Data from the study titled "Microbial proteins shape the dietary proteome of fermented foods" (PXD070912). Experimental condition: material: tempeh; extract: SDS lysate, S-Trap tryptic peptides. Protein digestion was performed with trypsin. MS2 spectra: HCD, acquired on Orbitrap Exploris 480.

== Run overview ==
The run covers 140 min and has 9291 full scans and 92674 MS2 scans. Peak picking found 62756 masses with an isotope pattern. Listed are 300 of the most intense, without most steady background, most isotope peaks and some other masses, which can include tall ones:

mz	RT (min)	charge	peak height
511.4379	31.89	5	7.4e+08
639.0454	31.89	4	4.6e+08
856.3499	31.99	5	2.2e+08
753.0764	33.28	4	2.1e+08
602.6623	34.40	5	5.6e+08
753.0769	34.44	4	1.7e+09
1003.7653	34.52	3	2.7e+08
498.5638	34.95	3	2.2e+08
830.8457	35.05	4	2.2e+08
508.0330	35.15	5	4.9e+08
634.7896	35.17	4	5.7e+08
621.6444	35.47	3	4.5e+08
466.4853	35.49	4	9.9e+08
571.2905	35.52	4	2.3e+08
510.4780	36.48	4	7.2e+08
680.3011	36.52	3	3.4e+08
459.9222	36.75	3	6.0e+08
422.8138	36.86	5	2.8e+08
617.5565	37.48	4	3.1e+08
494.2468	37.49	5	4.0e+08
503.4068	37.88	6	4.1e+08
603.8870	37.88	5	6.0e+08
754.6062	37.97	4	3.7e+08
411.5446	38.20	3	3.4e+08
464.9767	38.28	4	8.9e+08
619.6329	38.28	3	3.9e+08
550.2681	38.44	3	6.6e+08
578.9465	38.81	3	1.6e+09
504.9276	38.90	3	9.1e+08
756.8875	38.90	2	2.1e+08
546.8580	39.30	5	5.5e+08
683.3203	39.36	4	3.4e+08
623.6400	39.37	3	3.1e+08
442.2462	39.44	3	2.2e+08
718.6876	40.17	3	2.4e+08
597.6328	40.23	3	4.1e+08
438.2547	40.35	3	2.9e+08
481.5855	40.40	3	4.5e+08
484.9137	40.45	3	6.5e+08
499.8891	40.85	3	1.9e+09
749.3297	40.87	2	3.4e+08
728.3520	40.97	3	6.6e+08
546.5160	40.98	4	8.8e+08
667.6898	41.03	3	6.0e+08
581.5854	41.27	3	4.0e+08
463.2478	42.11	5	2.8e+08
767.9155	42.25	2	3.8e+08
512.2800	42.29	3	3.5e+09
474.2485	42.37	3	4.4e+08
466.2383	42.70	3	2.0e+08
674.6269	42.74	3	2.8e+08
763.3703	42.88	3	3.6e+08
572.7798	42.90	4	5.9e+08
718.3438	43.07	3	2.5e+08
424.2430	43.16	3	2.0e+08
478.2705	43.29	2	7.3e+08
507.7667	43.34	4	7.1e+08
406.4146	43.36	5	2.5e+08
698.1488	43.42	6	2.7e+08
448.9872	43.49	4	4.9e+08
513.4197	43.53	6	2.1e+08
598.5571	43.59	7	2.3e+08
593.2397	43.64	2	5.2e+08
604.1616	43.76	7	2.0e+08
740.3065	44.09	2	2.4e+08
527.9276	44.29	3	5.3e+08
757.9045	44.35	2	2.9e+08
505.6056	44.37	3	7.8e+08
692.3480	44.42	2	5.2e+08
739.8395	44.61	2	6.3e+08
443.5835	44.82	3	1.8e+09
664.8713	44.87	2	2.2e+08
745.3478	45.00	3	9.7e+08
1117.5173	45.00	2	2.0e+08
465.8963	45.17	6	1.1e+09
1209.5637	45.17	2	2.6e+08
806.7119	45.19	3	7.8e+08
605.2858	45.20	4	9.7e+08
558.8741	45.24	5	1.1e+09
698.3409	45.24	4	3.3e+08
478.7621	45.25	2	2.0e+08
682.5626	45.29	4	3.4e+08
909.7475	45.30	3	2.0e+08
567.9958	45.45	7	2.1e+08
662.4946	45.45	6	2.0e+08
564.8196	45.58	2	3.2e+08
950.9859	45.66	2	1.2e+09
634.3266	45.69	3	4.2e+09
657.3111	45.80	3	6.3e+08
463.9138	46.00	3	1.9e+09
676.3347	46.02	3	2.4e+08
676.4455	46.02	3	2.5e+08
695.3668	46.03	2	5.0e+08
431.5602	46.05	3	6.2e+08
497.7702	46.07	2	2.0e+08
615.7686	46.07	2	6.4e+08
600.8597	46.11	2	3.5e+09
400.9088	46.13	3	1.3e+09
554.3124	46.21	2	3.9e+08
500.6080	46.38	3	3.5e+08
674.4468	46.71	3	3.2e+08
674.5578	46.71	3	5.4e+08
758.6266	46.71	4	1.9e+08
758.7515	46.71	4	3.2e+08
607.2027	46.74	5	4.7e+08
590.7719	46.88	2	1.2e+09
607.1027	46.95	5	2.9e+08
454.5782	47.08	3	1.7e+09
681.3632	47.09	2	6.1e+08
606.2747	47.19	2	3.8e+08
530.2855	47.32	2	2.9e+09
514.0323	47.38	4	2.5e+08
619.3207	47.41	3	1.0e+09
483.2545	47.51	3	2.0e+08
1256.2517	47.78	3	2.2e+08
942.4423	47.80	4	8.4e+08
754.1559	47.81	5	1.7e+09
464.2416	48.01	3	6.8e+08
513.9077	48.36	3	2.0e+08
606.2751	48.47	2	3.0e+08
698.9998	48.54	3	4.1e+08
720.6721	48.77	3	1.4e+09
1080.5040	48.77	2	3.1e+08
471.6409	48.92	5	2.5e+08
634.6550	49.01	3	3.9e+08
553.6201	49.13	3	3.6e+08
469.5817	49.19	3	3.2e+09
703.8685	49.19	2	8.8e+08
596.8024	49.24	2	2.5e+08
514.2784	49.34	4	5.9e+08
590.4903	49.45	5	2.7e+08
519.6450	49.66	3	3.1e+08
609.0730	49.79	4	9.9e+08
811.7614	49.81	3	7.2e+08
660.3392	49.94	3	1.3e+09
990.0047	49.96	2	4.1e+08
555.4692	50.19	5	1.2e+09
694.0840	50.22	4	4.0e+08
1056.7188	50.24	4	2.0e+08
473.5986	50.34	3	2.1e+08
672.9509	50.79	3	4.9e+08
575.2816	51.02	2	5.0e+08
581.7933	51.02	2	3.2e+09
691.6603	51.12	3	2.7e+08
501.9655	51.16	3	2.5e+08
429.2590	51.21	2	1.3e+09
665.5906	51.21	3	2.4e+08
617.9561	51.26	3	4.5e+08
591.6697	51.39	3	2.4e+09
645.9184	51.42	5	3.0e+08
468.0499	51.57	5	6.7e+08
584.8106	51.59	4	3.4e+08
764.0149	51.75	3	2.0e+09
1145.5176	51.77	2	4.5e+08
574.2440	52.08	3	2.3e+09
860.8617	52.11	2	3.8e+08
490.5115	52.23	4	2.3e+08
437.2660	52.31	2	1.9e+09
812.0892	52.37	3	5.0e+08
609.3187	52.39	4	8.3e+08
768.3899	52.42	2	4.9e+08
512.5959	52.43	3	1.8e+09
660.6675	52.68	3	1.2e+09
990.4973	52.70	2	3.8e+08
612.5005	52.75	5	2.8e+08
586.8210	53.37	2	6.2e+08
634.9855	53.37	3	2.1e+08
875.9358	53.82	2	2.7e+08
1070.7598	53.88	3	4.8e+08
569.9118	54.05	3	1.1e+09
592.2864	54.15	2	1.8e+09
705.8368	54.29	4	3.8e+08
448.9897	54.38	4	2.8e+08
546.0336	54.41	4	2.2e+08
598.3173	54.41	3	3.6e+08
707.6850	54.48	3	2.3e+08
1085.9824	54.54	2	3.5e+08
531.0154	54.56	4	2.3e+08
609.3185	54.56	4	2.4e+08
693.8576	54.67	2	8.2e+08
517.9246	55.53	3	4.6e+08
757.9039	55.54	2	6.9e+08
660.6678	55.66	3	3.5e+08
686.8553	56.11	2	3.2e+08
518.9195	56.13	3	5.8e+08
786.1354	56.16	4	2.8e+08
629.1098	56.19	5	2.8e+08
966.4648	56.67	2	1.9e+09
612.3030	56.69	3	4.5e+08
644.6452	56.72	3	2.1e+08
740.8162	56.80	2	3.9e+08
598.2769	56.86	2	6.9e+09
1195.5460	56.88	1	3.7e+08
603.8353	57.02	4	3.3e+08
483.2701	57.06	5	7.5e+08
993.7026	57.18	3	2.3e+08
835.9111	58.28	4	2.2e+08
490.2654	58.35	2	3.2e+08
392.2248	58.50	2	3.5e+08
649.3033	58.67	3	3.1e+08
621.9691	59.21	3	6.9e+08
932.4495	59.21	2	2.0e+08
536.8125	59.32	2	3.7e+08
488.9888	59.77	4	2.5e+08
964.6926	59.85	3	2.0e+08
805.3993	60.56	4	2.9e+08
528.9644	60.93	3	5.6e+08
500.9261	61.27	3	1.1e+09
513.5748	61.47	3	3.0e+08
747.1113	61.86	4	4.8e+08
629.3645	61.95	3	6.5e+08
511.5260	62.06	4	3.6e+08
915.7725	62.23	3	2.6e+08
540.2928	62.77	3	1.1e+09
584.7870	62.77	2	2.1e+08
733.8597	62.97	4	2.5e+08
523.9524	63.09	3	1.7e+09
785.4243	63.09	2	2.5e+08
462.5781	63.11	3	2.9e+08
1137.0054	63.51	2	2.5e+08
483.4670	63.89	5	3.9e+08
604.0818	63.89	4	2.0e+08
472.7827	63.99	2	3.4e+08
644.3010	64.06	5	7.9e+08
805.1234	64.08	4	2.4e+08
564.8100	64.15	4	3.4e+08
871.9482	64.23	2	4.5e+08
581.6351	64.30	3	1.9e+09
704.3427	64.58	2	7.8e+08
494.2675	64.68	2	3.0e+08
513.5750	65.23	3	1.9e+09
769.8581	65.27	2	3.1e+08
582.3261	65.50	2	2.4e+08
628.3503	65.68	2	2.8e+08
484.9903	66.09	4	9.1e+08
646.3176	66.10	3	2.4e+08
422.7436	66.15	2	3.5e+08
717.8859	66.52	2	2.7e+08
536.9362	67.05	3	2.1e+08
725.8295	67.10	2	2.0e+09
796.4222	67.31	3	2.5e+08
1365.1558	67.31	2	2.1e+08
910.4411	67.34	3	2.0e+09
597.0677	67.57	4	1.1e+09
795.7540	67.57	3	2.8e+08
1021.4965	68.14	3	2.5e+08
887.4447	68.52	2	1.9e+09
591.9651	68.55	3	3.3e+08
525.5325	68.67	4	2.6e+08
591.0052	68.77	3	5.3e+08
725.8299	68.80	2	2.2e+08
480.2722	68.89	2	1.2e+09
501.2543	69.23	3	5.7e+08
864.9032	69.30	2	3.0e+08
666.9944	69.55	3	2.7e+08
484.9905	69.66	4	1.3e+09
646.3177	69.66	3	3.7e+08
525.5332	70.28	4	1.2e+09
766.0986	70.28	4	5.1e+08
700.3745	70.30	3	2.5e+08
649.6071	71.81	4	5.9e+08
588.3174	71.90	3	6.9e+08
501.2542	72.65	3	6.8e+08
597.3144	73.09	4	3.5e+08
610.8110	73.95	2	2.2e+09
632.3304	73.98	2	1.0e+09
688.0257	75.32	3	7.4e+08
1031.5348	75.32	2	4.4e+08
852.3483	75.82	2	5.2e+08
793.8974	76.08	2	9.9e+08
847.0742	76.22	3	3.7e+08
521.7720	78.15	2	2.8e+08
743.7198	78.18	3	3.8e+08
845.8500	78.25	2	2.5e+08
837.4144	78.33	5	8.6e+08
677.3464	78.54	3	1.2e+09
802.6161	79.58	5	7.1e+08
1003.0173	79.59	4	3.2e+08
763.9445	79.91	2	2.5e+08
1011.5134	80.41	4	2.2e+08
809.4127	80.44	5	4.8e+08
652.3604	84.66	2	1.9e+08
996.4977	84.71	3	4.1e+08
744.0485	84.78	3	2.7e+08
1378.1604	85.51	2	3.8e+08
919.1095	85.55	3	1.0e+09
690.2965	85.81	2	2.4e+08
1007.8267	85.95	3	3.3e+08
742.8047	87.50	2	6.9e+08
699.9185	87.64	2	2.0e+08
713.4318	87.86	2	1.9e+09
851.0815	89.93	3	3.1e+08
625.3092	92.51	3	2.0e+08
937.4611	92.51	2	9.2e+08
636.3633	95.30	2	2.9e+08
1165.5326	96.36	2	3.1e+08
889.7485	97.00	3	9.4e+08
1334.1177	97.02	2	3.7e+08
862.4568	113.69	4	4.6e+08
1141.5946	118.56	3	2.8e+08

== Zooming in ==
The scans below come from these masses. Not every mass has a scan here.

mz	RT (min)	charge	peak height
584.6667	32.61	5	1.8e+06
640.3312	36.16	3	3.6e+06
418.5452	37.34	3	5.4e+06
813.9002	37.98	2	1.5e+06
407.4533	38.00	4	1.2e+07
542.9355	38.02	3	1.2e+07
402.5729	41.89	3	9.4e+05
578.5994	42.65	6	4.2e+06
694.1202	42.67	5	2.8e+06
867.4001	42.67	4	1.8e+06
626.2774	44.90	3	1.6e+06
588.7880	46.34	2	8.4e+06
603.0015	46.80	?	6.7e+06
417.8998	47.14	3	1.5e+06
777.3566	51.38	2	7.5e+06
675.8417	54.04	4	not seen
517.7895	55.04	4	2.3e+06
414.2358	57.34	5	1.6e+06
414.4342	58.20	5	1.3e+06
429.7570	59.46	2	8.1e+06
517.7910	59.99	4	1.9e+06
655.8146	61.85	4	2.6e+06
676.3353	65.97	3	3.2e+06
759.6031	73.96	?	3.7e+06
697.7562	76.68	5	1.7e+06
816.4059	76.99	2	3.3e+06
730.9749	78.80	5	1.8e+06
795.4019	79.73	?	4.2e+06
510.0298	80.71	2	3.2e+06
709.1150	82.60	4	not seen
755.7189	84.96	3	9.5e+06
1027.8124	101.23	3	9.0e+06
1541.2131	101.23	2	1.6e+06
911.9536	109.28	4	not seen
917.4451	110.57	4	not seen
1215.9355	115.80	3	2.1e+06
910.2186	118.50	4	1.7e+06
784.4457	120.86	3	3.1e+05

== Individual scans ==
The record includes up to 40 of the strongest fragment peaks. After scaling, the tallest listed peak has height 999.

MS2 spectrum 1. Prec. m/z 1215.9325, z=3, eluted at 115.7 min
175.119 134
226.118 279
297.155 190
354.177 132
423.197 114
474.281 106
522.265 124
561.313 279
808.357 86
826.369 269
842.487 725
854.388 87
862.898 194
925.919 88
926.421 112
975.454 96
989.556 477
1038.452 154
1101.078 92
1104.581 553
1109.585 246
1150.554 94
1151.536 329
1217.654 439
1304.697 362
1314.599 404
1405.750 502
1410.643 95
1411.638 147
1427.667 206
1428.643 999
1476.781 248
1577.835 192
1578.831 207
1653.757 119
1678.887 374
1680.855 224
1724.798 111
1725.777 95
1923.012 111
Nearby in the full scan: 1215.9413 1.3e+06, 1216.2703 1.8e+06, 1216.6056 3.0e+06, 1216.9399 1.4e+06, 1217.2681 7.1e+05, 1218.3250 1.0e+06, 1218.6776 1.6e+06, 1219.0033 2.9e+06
Rank 1: HN(+0.98)IGQTSSPDIYNPQAGSVTTATSLDFPALSWLR - 85%; alternatively HNIGQ(+0.98)TSSPDIYNPQAGSVTTATSLDFPALSWLR - 5%
Too few site-determining ions to place the modification firmly.
Peaks accounted for (top candidate): y1 175.119, int PQ 226.118, int PQA 297.155, int PQAG 354.177, b4 423.197, y3 474.281, y4 561.313, b8-H2O 808.357, b8 826.369, y7 842.487, b16-NH3^2 854.388, b16^2 862.898, b18-H2O^2 925.919, b18-NH3^2 926.421, b19-H2O^2 975.454, y8 989.556, b10 1038.452, y21-NH3^2 1101.078, y9 1104.581, y21^2 1109.585, b11 1151.536, y10 1217.654, y11 1304.697, b12 1314.599, y12 1405.750, b13-H2O 1410.643, b13-H2O 13C 1411.638, b13 1428.643, y13 1476.781, y14 1577.835, y14 13C 1578.831, b15 1653.757, y15 1678.887, b16 1724.798

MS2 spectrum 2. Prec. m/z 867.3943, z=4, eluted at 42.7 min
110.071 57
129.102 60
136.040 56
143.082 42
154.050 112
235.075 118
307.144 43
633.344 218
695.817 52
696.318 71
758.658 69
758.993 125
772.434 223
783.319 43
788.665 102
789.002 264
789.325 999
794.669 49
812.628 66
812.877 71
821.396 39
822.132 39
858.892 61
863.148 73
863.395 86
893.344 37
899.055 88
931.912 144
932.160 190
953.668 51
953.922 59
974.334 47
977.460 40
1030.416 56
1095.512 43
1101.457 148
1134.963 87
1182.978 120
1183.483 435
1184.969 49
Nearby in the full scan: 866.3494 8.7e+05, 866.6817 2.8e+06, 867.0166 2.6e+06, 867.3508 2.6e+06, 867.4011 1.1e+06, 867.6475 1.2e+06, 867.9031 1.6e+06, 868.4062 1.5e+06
Rank 1: YGPGYHDTDYGHGHGVGGTTGDPMHKPATAGTRV - 60%; alternatively anything else - 40%
Peaks accounted for: H immonium 110.071, y12^2 633.344, y8 772.434, precursor-NH3^4 863.148, precursor-NH3^4 13C 863.395, b26^3 899.055, b22^2 1101.457

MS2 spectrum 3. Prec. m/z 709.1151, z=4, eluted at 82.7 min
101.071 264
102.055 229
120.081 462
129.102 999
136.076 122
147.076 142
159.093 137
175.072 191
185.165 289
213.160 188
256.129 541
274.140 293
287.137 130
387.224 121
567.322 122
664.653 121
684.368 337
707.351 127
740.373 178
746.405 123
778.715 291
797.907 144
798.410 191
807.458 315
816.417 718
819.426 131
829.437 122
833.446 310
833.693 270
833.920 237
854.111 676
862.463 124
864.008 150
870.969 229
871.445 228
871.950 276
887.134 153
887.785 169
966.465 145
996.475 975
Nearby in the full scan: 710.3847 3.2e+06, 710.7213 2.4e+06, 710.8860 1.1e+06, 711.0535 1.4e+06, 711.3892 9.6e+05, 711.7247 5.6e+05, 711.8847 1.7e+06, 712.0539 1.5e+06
Rank 1: SSVLLDVKPWDDETDMKKLEETVR - 90%
Peaks accounted for: E immonium 102.055, a2 147.076, W immonium 159.093, b2 175.072, int VL-CO 185.165, int VL 213.160, b3-H2O 256.129, b3 274.140, b4 387.224, y9^2 567.322, y16^3 664.653, y17^3 707.351, y18^3 740.373, y6 746.405, y19^3 778.715, y20^3 816.417, y21^3 854.111, y22^3 887.134, y16^2 996.475

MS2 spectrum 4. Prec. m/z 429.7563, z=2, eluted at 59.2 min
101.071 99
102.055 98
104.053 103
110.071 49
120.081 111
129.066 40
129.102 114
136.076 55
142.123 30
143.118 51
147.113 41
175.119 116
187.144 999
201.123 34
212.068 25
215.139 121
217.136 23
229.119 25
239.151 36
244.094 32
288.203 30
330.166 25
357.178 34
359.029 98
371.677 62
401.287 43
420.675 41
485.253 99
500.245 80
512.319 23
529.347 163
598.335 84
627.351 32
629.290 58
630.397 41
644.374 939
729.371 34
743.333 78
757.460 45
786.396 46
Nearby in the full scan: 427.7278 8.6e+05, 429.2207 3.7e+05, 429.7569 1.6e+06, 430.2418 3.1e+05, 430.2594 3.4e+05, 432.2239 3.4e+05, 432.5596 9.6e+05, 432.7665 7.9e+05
Rank 1: TIDQLLR - 99%
Peaks accounted for: Q immonium 101.071, y1 175.119, a2 187.144, int ID-CO 201.123, b2 215.139, int ID 229.119, int DQ 244.094, y2 288.203, b3 330.166, int IDQ 357.178, y3 401.287, y4-NH3 512.319, y4 529.347, y5-NH3 627.351, y5 644.374, y6 757.460

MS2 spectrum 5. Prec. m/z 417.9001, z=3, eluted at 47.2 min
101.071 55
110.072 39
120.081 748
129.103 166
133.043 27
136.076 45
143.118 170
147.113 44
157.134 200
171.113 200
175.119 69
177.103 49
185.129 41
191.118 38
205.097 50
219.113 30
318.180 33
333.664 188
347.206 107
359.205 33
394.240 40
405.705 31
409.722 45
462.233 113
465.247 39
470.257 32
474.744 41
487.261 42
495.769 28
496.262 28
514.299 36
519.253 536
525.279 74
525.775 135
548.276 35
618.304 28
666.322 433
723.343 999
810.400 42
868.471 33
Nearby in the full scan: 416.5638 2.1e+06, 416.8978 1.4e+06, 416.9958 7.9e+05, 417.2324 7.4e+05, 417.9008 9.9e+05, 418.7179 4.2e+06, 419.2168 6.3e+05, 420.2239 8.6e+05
Rank 1: ALQAFQKFGNK - 99%
Peaks accounted for: Q immonium 101.071, F immonium 120.081, y1-H2O 129.103, y1 147.113, a2 157.134, b2 185.129, y3 318.180, y4 465.247, y8^2 470.257, y9-NH3^2 525.775, y7 868.471

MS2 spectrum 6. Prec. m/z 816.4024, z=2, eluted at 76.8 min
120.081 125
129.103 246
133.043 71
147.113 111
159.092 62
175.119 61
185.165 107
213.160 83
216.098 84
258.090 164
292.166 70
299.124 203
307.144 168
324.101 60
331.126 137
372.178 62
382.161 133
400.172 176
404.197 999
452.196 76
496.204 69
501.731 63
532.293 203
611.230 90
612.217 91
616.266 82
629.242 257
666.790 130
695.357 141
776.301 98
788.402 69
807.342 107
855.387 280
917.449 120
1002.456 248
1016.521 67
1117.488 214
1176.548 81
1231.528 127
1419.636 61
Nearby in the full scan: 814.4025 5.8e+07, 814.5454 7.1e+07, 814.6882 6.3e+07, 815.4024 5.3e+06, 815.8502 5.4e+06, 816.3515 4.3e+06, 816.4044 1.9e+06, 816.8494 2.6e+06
Rank 1: VLNEC(+57.02)VEAENWLR - 90%
Peaks accounted for: C(cam) immonium 133.043, W immonium 159.092, y1 175.119, a2 185.165, b2 213.160, y6 788.402, y7 917.449, y8 1016.521, y9 1176.548, y11 1419.636

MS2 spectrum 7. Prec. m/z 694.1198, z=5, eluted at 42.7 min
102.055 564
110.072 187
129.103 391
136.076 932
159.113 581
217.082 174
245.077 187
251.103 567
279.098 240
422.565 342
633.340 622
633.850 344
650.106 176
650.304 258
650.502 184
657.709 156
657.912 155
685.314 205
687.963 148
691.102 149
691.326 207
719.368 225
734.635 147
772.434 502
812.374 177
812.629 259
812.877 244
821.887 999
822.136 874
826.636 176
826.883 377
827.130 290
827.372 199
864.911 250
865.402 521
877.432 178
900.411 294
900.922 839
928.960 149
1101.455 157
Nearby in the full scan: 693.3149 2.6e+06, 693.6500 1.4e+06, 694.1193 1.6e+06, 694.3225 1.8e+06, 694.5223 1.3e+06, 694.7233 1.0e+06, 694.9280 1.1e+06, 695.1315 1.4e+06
Rank 1: YGPGYHDTDYGHGHGVGGTTGDPMHKPATAGTRV - 60%; alternatively anything else - 40%
Peaks accounted for: H immonium 110.072, Y immonium 136.076, y12^3 422.565, y12^2 633.340, y32^5 650.106, y32^5 13C 650.304, y32^5 13C2 650.502, y14^2 719.368, b22^3 734.635, y8 772.434, y18^2 877.432, b22^2 1101.455

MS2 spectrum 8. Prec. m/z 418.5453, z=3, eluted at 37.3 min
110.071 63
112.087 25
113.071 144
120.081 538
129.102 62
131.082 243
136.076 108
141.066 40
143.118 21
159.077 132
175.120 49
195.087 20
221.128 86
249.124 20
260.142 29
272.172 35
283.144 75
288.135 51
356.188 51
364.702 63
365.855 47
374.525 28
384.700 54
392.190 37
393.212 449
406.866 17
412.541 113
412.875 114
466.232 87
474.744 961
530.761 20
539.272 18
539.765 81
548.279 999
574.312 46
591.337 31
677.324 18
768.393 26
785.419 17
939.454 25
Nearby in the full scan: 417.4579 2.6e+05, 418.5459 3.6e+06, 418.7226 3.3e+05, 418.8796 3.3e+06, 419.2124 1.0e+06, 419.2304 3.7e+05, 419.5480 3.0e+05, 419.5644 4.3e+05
Rank 1: GTFYGHYRPR - 99%
Peaks accounted for: H immonium 110.071, R-NH3 immonium 112.087, F immonium 120.081, a2 131.082, Y immonium 136.076, b2-H2O 141.066, b2 159.077, y1 175.120, int GH 195.087, int TF-CO 221.128, int TF 249.124, y2 272.172, b3-H2O 288.135, y5-NH3^2 356.188, y5^2 364.702, y8^3 365.855, y6-NH3^2 384.700, y6^2 393.212, precursor-H2O^3 412.541, precursor-H2O^3 13C 412.875, y7-NH3^2 466.232, y7^2 474.744, y8-NH3^2 539.765, y8^2 548.279, y4-NH3 574.312, y4 591.337, y6-NH3 768.393, y6 785.419

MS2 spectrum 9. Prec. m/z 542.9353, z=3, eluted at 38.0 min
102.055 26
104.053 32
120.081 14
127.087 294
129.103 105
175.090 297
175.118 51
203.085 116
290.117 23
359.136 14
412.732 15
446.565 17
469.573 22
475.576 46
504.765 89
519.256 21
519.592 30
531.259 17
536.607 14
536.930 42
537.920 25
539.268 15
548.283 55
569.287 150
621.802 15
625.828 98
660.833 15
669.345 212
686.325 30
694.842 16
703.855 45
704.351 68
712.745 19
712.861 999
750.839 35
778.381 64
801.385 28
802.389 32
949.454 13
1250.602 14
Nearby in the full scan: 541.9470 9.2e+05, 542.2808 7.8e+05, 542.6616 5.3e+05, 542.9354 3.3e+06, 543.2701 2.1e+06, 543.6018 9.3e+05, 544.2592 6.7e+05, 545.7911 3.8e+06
Rank 1: AMSSIEGAKERYER - 99%
Peaks accounted for: E immonium 102.055, M immonium 104.053, a2 175.090, y1 175.118, b2 203.085, b3 290.117, b4-H2O 359.136, y11^3 446.565, y12^3 475.576, y8^2 504.765, y13^3 519.256, y13^3 13C 519.592, precursor-H2O^3 536.930, y9^2 569.287, y10^2 625.828, y11-NH3^2 660.833, y11^2 669.345, y12-H2O^2 703.855, y12-NH3^2 704.351, y12^2 712.861, y13^2 778.381

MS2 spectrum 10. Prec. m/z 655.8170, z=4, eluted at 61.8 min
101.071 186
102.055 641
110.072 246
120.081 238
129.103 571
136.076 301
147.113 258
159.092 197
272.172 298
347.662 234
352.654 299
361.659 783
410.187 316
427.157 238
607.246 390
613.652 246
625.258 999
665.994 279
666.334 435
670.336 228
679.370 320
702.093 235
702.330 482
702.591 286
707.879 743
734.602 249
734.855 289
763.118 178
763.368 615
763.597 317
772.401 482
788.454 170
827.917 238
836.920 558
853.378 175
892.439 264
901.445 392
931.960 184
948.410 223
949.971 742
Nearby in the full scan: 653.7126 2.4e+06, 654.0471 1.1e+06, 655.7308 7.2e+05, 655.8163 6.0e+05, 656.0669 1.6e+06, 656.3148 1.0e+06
Rank 1: TPHSDSPPEEEGPQDTKGVWWIK - 90%
Peaks accounted for: Q immonium 101.071, E immonium 102.055, H immonium 110.072, y1-H2O 129.103, y1 147.113, W immonium 159.092, b7-H2O^2 352.654, b7^2 361.659, b8^2 410.187, int HSDS 427.157, b6-H2O 607.246, b6 625.258, y17^3 665.994, y17^3 13C 666.334, y11^2 679.370, y12^2 707.879, y13^2 772.401, y6 788.454, y14-H2O^2 827.917, y14^2 836.920, y15-H2O^2 892.439, y15^2 901.445, b9 948.410, y16^2 949.971

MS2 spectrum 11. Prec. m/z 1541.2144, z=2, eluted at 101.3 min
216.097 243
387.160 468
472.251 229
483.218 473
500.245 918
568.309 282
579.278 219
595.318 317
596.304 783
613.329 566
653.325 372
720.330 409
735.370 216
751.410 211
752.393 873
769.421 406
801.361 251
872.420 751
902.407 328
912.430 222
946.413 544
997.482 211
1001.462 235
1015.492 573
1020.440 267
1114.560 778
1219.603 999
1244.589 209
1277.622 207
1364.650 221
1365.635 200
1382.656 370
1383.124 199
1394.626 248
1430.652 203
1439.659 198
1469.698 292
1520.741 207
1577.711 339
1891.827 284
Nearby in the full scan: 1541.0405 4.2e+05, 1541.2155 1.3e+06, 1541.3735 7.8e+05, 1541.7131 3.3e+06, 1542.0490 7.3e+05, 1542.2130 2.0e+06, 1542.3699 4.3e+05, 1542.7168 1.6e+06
Rank 1: NTGNLLGVC(+57.02)GMNYFASYPTKEESETLVS - 90%
Peaks accounted for: b2 216.097, b4 387.160, a5 472.251, b5-NH3 483.218, b5 500.245, b6-H2O 595.318, b6-NH3 596.304, b6 613.329, b7-NH3 653.325, b8-H2O 751.410, b8-NH3 752.393, b8 769.421, b9-NH3 912.430, y11 1219.603, y12-H2O 1364.650, y12-NH3 1365.635, y12 1382.656, b13 1394.626, b26-NH3^2 1430.652, y13 1469.698

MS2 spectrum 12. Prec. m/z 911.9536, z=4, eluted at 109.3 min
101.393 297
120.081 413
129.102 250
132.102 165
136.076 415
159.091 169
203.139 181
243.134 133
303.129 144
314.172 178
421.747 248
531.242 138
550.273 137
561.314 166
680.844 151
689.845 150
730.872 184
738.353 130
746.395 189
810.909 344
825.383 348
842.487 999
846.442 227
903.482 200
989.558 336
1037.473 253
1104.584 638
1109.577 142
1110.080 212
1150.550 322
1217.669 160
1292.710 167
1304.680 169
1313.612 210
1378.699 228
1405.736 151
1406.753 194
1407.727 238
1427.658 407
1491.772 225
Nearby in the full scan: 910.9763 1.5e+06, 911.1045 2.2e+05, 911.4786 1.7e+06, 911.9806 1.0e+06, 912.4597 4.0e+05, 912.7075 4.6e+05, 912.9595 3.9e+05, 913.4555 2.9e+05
Against scan 1, the neutral mass is about 0.99 Da lighter. The peaks in common include that scan's y4, y7, y8, y9, y10, y12 and y21^2. Shifted by that mass: scan 1's b8 to 825.383, b10 to 1037.473, b11 to 1150.550, b12 to 1313.612, b13 to 1427.658.
Rank 1: HNIGQTSSPDIYNPQAGSVTTATSLDFPALSWLR - 90%
Peaks accounted for: F immonium 120.081, Y immonium 136.076, W immonium 159.091, y7^2 421.747, b5 550.273, y4 561.314, b7 738.353, b8 825.383, y7 842.487, y8 989.558, b10 1037.473, y9 1104.584, y21^2 1109.577, y21^2 13C 1110.080, b11 1150.550, y10 1217.669, b12 1313.612, y12 1405.736, b13 1427.658

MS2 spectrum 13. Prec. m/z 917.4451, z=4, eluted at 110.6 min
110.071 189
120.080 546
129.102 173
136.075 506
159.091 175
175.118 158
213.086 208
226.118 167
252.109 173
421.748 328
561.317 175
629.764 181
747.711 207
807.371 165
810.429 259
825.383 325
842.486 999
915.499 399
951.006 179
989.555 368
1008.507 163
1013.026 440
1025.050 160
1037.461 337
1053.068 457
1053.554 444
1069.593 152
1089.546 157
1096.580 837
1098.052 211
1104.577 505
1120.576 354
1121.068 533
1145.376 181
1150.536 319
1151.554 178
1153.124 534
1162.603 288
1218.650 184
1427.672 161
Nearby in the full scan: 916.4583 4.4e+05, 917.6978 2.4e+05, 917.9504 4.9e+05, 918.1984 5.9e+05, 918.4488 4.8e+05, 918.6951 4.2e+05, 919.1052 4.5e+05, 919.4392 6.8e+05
Rank 1: HNIGQTSSPDIYNPQAGSVTTATSLDFPALSWLR and a sodium ion in place of a proton (+21.982 Da), position not fixed by the fragments - 40%; alternatively anything else - 60%
Peaks accounted for: H immonium 110.071, F immonium 120.080, Y immonium 136.075, W immonium 159.091, y1 175.118, int PD 213.086, int PQ 226.118, b2 252.109, y7^2 421.748, y4 561.317, b8-H2O 807.371, b8 825.383, y7 842.486, y8 989.555, b10 1037.461, y21^2 1120.576, b11 1150.536

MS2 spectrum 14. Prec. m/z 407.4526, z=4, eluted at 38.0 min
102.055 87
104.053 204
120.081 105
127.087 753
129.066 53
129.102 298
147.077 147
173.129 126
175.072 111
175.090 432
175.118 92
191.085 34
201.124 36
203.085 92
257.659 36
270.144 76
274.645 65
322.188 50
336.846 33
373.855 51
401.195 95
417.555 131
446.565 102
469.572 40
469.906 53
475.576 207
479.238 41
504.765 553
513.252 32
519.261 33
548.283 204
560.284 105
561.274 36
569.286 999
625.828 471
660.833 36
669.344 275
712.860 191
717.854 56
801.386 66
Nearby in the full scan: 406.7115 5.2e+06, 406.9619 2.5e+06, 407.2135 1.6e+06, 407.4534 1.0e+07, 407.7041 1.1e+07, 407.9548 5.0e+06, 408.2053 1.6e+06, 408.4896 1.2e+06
The same neutral mass as scan 9, at another charge and at about the same time. The peaks in common include that scan's y8^2, y9^2, y10^2, y11^2, y11^3, y12^2, y12^3 and y13^3.
Rank 1: AMSSIEGAKERYER - 99%
Peaks accounted for: E immonium 102.055, M immonium 104.053, int GA 129.066, int SS-CO 147.077, int SI-CO 173.129, int SS 175.072, a2 175.090, y1 175.118, int SI 201.124, b2 203.085, y8^3 336.846, y10^3 417.555, y11^3 446.565, y12^3 475.576, y8^2 504.765, y13^3 519.261, y9-H2O^2 560.284, y9^2 569.286, y10^2 625.828, y11-NH3^2 660.833, y11^2 669.344, y12^2 712.860

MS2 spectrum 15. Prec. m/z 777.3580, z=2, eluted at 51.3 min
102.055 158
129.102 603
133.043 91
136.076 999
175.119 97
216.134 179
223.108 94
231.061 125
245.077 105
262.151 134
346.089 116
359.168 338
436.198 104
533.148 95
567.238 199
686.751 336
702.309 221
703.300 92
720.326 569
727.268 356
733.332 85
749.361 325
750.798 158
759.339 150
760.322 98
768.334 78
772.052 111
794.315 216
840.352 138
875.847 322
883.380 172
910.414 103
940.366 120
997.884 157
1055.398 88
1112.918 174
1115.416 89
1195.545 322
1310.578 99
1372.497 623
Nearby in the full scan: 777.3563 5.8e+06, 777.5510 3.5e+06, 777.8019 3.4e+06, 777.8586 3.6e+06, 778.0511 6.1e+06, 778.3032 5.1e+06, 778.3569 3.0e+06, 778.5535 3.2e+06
Rank 1: RSDDTWTDLAMSR - 40%; alternatively anything else - 60%
Peaks accounted for: y1 175.119, y2 262.151, b3 359.168, y10 1195.545, y11 1310.578

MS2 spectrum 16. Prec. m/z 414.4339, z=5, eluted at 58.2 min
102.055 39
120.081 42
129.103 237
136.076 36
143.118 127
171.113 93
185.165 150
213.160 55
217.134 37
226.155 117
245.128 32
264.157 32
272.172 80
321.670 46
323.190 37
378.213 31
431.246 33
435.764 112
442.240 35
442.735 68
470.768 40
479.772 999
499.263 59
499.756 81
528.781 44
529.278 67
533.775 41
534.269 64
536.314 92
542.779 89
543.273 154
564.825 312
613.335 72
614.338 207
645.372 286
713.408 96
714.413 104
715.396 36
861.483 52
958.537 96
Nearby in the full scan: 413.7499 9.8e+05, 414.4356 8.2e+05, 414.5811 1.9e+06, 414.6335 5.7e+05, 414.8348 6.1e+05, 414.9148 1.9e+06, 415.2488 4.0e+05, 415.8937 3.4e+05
Rank 1: RVRN(+0.98)DLENSLPKPYLPR - 95%
Peaks accounted for: E immonium 102.055, b2-NH3^2 120.081, Y immonium 136.076, b4^2 264.157, y2 272.172, b5^2 321.670, y5^2 323.190, b6^2 378.213, y7^2 435.764, b7^2 442.735, b8^2 499.756, b9-H2O^2 534.269, b9^2 543.273, y5 645.372

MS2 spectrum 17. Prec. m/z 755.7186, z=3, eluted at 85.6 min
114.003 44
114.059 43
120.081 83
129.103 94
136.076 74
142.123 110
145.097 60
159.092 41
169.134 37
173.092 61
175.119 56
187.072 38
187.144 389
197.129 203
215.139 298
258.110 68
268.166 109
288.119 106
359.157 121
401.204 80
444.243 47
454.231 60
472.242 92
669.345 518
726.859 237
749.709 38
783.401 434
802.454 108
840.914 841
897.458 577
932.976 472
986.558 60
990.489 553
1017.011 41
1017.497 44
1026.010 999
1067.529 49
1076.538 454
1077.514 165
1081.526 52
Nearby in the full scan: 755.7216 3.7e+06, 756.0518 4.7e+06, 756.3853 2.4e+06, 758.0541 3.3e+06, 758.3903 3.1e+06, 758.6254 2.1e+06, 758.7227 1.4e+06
Rank 1: ITADALDLDGYTVDEALASRR - 99%
Peaks accounted for: Y immonium 136.076, int TA-CO 145.097, int TA 173.092, y1 175.119, int AD 187.072, a2 187.144, b2-H2O 197.129, b2 215.139, int ADA 258.110, b3-H2O 268.166, int TAD 288.119, int TADA 359.157, b4 401.204, a5 444.243, b5-H2O 454.231, b5 472.242, y12^2 669.345, y13^2 726.859, precursor-H2O^3 749.709, y14^2 783.401, y7 802.454, y15^2 840.914, y16^2 897.458, y17^2 932.976, y18^2 990.489, y19-H2O^2 1017.011, y19-NH3^2 1017.497, y19^2 1026.010, y20-H2O^2 1067.529, y20^2 1076.538

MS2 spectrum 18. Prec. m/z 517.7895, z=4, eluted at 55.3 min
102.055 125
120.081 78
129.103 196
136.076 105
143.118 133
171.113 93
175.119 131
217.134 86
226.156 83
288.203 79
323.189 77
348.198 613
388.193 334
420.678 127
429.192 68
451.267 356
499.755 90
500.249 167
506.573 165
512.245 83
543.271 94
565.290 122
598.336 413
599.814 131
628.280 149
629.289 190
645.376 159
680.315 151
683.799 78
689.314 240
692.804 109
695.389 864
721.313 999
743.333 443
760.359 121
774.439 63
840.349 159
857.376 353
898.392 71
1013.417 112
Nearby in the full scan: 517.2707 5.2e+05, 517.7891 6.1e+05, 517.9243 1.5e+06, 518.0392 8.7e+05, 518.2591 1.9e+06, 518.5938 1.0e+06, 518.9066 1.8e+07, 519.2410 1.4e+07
Rank 1: RVRN(+0.98)DLENSLPKPYLPR - 35%; alternatively RVRNDLEN(+0.98)SLPKPYLPR - 30%; alternatively anything else - 35%
Too few site-determining ions to place the modification firmly.
Peaks accounted for (top candidate): E immonium 102.055, b2-NH3^2 120.081, Y immonium 136.076, y1 175.119, y5^2 323.189, b8^2 499.755, b9^2 543.271, b10^2 599.814, y5 645.376

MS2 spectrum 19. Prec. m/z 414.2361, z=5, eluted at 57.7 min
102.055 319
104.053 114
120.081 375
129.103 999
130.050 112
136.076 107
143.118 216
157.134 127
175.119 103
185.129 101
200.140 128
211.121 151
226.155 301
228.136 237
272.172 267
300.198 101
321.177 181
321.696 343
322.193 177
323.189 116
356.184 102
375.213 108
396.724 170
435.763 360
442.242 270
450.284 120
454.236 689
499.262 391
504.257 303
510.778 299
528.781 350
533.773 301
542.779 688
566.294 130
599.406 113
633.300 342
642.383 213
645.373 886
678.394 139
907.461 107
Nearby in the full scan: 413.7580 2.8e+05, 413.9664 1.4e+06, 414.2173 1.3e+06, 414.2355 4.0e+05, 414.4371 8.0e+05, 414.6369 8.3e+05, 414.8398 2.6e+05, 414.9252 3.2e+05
Relative to scan 16, this peptide measures about 0.99 Da lighter. Recurring here: scan 16's y2, y5, y5^2 and y7^2. Moved by the same mass, divided by the ion's charge: scan 16's b5^2 to 321.177, b7^2 to 442.242, b8^2 to 499.262, b9^2 to 542.779.
Rank 1: RVRNDLENSLPKPYLPR - 99%
Peaks accounted for: E immonium 102.055, b2-NH3^2 120.081, Y immonium 136.076, y1 175.119, y2 272.172, b5^2 321.177, y5^2 323.189, y7^2 435.763, b7^2 442.242, b8^2 499.262, b9-H2O^2 533.773, b9^2 542.779, y5 645.373

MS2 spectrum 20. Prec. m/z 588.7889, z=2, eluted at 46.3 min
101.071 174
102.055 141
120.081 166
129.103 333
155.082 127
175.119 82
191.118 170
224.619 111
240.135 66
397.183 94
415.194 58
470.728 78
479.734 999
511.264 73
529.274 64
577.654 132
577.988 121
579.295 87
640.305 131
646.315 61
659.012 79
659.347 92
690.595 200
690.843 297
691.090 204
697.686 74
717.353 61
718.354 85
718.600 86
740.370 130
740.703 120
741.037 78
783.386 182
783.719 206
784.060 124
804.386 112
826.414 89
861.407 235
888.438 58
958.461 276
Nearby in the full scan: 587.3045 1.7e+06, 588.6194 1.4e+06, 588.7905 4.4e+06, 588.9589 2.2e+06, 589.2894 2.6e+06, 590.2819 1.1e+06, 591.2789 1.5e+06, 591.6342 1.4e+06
Rank 1: AFPGSAQDVER - 99%
Peaks accounted for: Q immonium 101.071, E immonium 102.055, F immonium 120.081, y1 175.119, a2 191.118, y9-H2O^2 470.728, y9^2 479.734, y5 646.315, y6 717.353, y7 804.386, y8 861.407, y9 958.461

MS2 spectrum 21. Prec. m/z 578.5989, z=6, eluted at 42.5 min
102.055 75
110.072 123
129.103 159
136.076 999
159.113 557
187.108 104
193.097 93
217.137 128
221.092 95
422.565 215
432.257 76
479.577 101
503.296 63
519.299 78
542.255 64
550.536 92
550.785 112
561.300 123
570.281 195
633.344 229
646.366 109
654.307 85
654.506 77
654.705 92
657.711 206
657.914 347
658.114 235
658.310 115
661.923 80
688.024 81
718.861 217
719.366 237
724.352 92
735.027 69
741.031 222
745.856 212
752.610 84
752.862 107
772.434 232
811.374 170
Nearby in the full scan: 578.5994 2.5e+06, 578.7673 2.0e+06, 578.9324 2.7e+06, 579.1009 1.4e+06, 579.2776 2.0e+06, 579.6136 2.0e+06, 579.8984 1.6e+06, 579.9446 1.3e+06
Rank 1: YGPGYHDTDYGHGHGVGGTTGDPMHKPATAGTRV - 60%; alternatively anything else - 40%
Peaks accounted for: H immonium 110.072, Y immonium 136.076, a2 193.097, b2 221.092, y12^3 422.565, y4 432.257, y5 503.296, y10^2 519.299, y12^2 633.344, y14^2 719.366, y8 772.434

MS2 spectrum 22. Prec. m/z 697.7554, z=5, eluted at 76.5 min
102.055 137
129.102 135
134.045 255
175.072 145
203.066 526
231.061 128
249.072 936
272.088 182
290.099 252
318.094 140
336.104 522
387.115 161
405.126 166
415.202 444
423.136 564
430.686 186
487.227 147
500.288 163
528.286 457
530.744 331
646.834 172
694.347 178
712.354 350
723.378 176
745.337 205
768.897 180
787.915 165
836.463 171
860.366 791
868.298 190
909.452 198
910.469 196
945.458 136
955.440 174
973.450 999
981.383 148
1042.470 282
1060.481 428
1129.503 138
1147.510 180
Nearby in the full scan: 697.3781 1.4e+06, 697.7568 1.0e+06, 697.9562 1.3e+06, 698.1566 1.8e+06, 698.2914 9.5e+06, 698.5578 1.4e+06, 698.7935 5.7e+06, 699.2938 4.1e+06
Rank 1: HIEAVGMVRPMAMLEGTSPTHTGQLISQHKLD - 60%; alternatively anything else - 40%
Peaks accounted for: E immonium 102.055, y1 134.045, b12^2 646.834, precursor-NH3^5 694.347, b13^2 712.354, b14^2 768.897, y14^2 787.915, y17^2 910.469
Looks chimeric with: LGPM(+15.99)IGC(+57.02)DLSSDD, 2+, precursor 698.29. Ions: y2 249.072, y3 336.104, b4 415.202, y4 423.136, b5 528.286, b7 745.337, b8 860.366, y8 868.298, b9 973.450, y9 981.383, b10 1060.481, b11 1147.510

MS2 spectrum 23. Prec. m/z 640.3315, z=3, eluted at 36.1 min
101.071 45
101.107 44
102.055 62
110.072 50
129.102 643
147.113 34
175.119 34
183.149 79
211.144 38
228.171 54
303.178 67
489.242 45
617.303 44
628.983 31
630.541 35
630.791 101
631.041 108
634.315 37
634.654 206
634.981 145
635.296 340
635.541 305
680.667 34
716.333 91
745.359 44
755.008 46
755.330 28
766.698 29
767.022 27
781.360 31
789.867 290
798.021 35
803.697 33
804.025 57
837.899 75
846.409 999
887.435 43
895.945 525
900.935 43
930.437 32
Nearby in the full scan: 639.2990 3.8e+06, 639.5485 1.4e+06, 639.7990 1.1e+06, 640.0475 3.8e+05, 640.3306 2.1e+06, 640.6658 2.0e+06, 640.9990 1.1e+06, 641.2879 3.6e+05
Rank 1: no confident match

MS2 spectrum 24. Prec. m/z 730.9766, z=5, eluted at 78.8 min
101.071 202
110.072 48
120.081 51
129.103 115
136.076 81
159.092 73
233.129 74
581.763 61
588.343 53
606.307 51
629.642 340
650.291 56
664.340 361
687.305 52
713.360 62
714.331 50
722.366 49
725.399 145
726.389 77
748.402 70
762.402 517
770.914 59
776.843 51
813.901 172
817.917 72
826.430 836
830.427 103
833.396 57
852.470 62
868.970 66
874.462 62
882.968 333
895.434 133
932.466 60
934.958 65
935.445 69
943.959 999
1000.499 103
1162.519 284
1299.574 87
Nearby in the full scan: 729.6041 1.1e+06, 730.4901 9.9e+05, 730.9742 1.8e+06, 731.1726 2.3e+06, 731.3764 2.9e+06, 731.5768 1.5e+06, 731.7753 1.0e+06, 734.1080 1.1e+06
Rank 1: KNNDQSLSNRLGPVQLPYTLLHPNSEEGLTC(+57.02)R - 90%
Peaks accounted for: Q immonium 101.071, H immonium 110.072, Y immonium 136.076, y10^2 581.763, int PYTLL 588.343, y5 606.307, y16^3 629.642, y11^2 650.291, b12^2 664.340, b6 687.305, int PYTLLH 725.399, b14^2 762.402, y14^2 813.901, b15-NH3^2 817.917, b15^2 826.430, b16-NH3^2 874.462, b16^2 882.968, y15^2 895.434, y16-H2O^2 934.958, y16-NH3^2 935.445, y16^2 943.959, y17^2 1000.499, y10 1162.519, y11 1299.574

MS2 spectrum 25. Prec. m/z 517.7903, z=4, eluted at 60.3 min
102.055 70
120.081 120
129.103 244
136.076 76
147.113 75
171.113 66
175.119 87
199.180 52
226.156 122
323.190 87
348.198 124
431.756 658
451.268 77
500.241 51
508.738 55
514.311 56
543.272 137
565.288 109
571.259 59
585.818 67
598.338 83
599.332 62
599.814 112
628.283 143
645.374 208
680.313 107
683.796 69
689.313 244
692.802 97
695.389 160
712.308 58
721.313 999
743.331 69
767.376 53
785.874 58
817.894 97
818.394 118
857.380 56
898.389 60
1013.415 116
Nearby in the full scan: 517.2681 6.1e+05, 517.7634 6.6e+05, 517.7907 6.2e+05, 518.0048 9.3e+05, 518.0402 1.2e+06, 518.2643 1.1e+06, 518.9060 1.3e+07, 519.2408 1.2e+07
Rank 1: RVRN(+0.98)DLENSLPKPYLPR - 30%; alternatively RVRNDLEN(+0.98)SLPKPYLPR - 25%; alternatively anything else - 45%
Too few site-determining ions to place the modification firmly.
Peaks accounted for (top candidate): E immonium 102.055, b2-NH3^2 120.081, Y immonium 136.076, y1 175.119, y5^2 323.190, b9^2 543.272, b10^2 599.814, y5 645.374

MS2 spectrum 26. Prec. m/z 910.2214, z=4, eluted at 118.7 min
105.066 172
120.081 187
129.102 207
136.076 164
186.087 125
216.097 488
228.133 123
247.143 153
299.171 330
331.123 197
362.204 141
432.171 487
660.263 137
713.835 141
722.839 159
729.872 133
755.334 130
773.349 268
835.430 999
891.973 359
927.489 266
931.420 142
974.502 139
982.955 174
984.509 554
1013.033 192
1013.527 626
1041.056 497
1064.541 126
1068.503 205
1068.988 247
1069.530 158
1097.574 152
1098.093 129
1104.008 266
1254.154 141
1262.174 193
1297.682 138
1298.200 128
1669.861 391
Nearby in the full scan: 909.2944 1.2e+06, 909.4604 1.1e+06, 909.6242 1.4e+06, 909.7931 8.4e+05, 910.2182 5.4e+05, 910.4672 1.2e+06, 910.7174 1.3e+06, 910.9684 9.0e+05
Rank 1: TNDTPMIGTLAGANSLLNALPEEVIQHTFNLKSQ - 90%
Peaks accounted for: F immonium 120.081, int AN 186.087, b2 216.097, int LN 228.133, int LNA 299.171, b3 331.123, y3 362.204, b4 432.171, b6 660.263, b7-H2O 755.334, b7 773.349, y14^2 835.430, y15^2 891.973, y16^2 927.489, b9 931.420, y8 974.502, y17^2 984.509, y18^2 1041.056, y23^2 1262.174, y24^2 1297.682, y14 1669.861

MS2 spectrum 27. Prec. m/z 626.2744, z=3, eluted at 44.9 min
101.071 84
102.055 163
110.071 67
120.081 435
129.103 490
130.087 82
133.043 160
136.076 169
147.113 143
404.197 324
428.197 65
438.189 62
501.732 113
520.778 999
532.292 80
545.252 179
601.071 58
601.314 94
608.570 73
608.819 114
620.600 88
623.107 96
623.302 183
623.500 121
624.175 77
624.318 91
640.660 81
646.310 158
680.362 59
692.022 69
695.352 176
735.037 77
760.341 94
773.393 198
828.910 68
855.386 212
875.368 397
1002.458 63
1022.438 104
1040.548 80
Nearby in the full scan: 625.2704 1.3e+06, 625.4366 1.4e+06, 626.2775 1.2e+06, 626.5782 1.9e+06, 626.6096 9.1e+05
Rank 1: RC(+57.02)LDTNDFC(+57.02)YKPC(+57.02)K - 99%
Peaks accounted for: F immonium 120.081, y1-H2O 129.103, y1-NH3 130.087, C(cam) immonium 133.043, Y immonium 136.076, y1 147.113, y3 404.197, y6^2 428.197, b7^2 438.189, y7^2 501.732, y4 532.292, b4 545.252, precursor-NH3^3 620.600, y5 695.352, b6 760.341, y6 855.386, b7 875.368, y7 1002.458, b8 1022.438

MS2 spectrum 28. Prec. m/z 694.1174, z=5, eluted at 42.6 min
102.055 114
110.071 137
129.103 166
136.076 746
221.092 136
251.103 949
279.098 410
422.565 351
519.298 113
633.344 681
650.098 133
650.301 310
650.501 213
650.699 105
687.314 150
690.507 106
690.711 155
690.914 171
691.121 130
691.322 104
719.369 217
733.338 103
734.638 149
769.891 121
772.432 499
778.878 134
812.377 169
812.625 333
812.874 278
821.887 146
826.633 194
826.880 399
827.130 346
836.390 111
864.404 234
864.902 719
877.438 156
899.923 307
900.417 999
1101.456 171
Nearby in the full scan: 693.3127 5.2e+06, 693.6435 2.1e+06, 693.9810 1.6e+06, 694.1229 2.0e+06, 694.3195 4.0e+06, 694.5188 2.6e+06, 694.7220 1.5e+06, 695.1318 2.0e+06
Rank 1: YGPGYHDTDYGHGHGVGGTTGDPMHKPATAGTRV - 60%; alternatively anything else - 40%
Peaks accounted for: H immonium 110.071, Y immonium 136.076, b2 221.092, y12^3 422.565, y10^2 519.298, y12^2 633.344, y32^5 650.098, y32^5 13C 650.301, y32^5 13C2 650.501, y32^5 13C3 650.699, precursor-NH3^5 690.711, precursor-NH3^5 13C 690.914, precursor-NH3^5 13C2 691.121, precursor-NH3^5 13C3 691.322, y14^2 719.369, b22^3 734.638, y15^2 769.891, y8 772.432, y18^2 877.438, b22^2 1101.456

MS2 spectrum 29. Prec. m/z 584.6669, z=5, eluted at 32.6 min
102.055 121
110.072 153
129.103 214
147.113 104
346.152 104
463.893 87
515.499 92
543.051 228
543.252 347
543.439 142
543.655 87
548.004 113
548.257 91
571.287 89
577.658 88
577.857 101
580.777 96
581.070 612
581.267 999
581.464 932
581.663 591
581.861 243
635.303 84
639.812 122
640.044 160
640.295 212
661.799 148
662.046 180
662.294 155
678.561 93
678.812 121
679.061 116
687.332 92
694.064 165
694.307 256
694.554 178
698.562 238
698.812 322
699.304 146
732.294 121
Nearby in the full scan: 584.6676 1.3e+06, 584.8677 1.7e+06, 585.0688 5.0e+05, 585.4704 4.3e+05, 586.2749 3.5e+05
Rank 1: (-17.03)-QPHQEEEHEQKEEHEWHRKEEK - 60%; alternatively anything else - 40%
Peaks accounted for: E immonium 102.055, H immonium 110.072, y1-H2O 129.103, y1 147.113, b3 346.152, y20^5 543.051, y20^5 13C 543.252, y8^2 571.287, precursor-H2O^5 581.070, precursor-NH3^5 581.267, precursor-NH3^5 13C 581.464, precursor-NH3^5 13C2 581.663, precursor-NH3^5 13C3 581.861, y9^2 639.812, b6 732.294

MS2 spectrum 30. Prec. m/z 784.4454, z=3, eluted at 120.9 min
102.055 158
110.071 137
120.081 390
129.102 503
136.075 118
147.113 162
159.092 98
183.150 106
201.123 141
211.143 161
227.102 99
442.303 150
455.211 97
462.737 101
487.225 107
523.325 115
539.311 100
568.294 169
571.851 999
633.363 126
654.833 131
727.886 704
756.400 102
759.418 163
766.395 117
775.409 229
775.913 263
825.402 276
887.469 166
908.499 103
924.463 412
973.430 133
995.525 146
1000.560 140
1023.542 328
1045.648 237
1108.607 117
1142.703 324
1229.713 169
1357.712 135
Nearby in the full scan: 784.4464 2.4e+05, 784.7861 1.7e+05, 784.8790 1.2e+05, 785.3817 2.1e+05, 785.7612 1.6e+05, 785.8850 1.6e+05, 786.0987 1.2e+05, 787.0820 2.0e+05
Rank 1: VPGEDVVEVVVSPPFVFLPVVK - 90%
Peaks accounted for: E immonium 102.055, F immonium 120.081, y1-H2O 129.102, y1 147.113, int LP-CO 183.150, int LP 211.143, y4 442.303, y9^2 523.325, y10^2 571.851, b8 825.402, b9 924.463, b10 1023.542, y9 1045.648, y10 1142.703, y11 1229.713

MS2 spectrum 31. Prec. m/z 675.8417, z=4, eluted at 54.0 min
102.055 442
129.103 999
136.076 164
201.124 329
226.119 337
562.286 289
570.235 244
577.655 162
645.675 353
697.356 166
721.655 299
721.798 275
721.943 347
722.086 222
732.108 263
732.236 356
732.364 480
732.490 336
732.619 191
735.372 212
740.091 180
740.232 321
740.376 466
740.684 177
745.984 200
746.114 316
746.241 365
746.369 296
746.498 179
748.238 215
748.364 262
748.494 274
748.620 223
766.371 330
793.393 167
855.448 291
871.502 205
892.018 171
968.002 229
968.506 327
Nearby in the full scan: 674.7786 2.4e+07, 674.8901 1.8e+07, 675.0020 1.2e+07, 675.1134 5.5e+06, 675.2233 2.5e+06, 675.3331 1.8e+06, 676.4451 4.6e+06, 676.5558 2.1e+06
Rank 1: EHAMTPVPQFTSPDYKPSNKLQGK - 60%; alternatively anything else - 40%
Peaks accounted for: a1 102.055, y1-H2O 129.103, Y immonium 136.076, b5 570.235, y17^3 645.675, y15^2 855.448, y8 871.502, y17^2 968.002, y17^2 13C 968.506

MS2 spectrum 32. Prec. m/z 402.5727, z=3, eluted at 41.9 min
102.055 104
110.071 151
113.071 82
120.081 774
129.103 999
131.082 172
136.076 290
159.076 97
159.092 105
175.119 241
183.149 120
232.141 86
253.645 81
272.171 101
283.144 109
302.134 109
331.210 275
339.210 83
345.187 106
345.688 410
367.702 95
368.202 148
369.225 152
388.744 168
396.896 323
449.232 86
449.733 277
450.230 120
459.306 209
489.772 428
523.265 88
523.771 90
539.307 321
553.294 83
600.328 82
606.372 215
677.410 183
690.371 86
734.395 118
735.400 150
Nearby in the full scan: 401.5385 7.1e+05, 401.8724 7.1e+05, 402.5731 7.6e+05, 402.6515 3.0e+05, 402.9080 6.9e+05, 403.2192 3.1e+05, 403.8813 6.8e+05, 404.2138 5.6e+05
Rank 1: KVSDVAFKVGR - 99%
Peaks accounted for: F immonium 120.081, y1 175.119, y2 232.141, int VSD 302.134, y3 331.210, y6^2 339.210, y7^2 388.744, precursor-NH3^3 396.896, y4 459.306, y9^2 489.772, y10^2 539.307, b6 600.328, y5 606.372, y6 677.410

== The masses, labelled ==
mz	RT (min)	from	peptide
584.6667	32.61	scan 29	(-17.03)-QPHQEEEHEQKEEHEWHRKEEK (uncertain)
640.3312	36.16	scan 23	not assigned
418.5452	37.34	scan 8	GTFYGHYRPR
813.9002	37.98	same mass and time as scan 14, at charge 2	AMSSIEGAKERYER
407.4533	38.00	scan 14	AMSSIEGAKERYER
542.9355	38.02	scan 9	AMSSIEGAKERYER
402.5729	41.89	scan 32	KVSDVAFKVGR
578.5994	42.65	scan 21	YGPGYHDTDYGHGHGVGGTTGDPMHKPATAGTRV (uncertain)
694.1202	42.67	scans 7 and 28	YGPGYHDTDYGHGHGVGGTTGDPMHKPATAGTRV (uncertain)
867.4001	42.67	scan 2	YGPGYHDTDYGHGHGVGGTTGDPMHKPATAGTRV (uncertain)
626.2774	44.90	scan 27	RC(+57.02)LDTNDFC(+57.02)YKPC(+57.02)K
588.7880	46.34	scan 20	AFPGSAQDVER
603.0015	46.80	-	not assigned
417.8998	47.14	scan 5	ALQAFQKFGNK
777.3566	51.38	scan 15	RSDDTWTDLAMSR (only a guess)
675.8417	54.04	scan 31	EHAMTPVPQFTSPDYKPSNKLQGK (uncertain)
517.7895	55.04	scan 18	RVRN(+0.98)DLENSLPKPYLPR (only a guess)
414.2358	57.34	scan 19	RVRNDLENSLPKPYLPR
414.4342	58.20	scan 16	RVRN(+0.98)DLENSLPKPYLPR
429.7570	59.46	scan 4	TIDQLLR
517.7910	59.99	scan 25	RVRN(+0.98)DLENSLPKPYLPR (only a guess)
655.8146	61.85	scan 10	TPHSDSPPEEEGPQDTKGVWWIK
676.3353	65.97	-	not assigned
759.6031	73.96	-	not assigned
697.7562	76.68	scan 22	HIEAVGMVRPMAMLEGTSPTHTGQLISQHKLD (uncertain)
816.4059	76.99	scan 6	VLNEC(+57.02)VEAENWLR
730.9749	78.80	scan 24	KNNDQSLSNRLGPVQLPYTLLHPNSEEGLTC(+57.02)R
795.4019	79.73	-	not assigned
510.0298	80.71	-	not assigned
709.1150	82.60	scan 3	SSVLLDVKPWDDETDMKKLEETVR
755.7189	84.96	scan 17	ITADALDLDGYTVDEALASRR
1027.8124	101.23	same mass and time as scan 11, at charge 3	NTGNLLGVC(+57.02)GMNYFASYPTKEESETLVS
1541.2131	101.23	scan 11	NTGNLLGVC(+57.02)GMNYFASYPTKEESETLVS
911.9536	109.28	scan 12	HNIGQTSSPDIYNPQAGSVTTATSLDFPALSWLR
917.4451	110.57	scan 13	HNIGQTSSPDIYNPQAGSVTTATSLDFPALSWLR with a sodium ion in place of a proton (+21.982 Da) (unlocalised) (only a guess)
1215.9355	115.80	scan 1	HN(+0.98)IGQTSSPDIYNPQAGSVTTATSLDFPALSWLR (site uncertain)
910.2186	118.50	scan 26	TNDTPMIGTLAGANSLLNALPEEVIQHTFNLKSQ
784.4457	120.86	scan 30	VPGEDVVEVVVSPPFVFLPVVK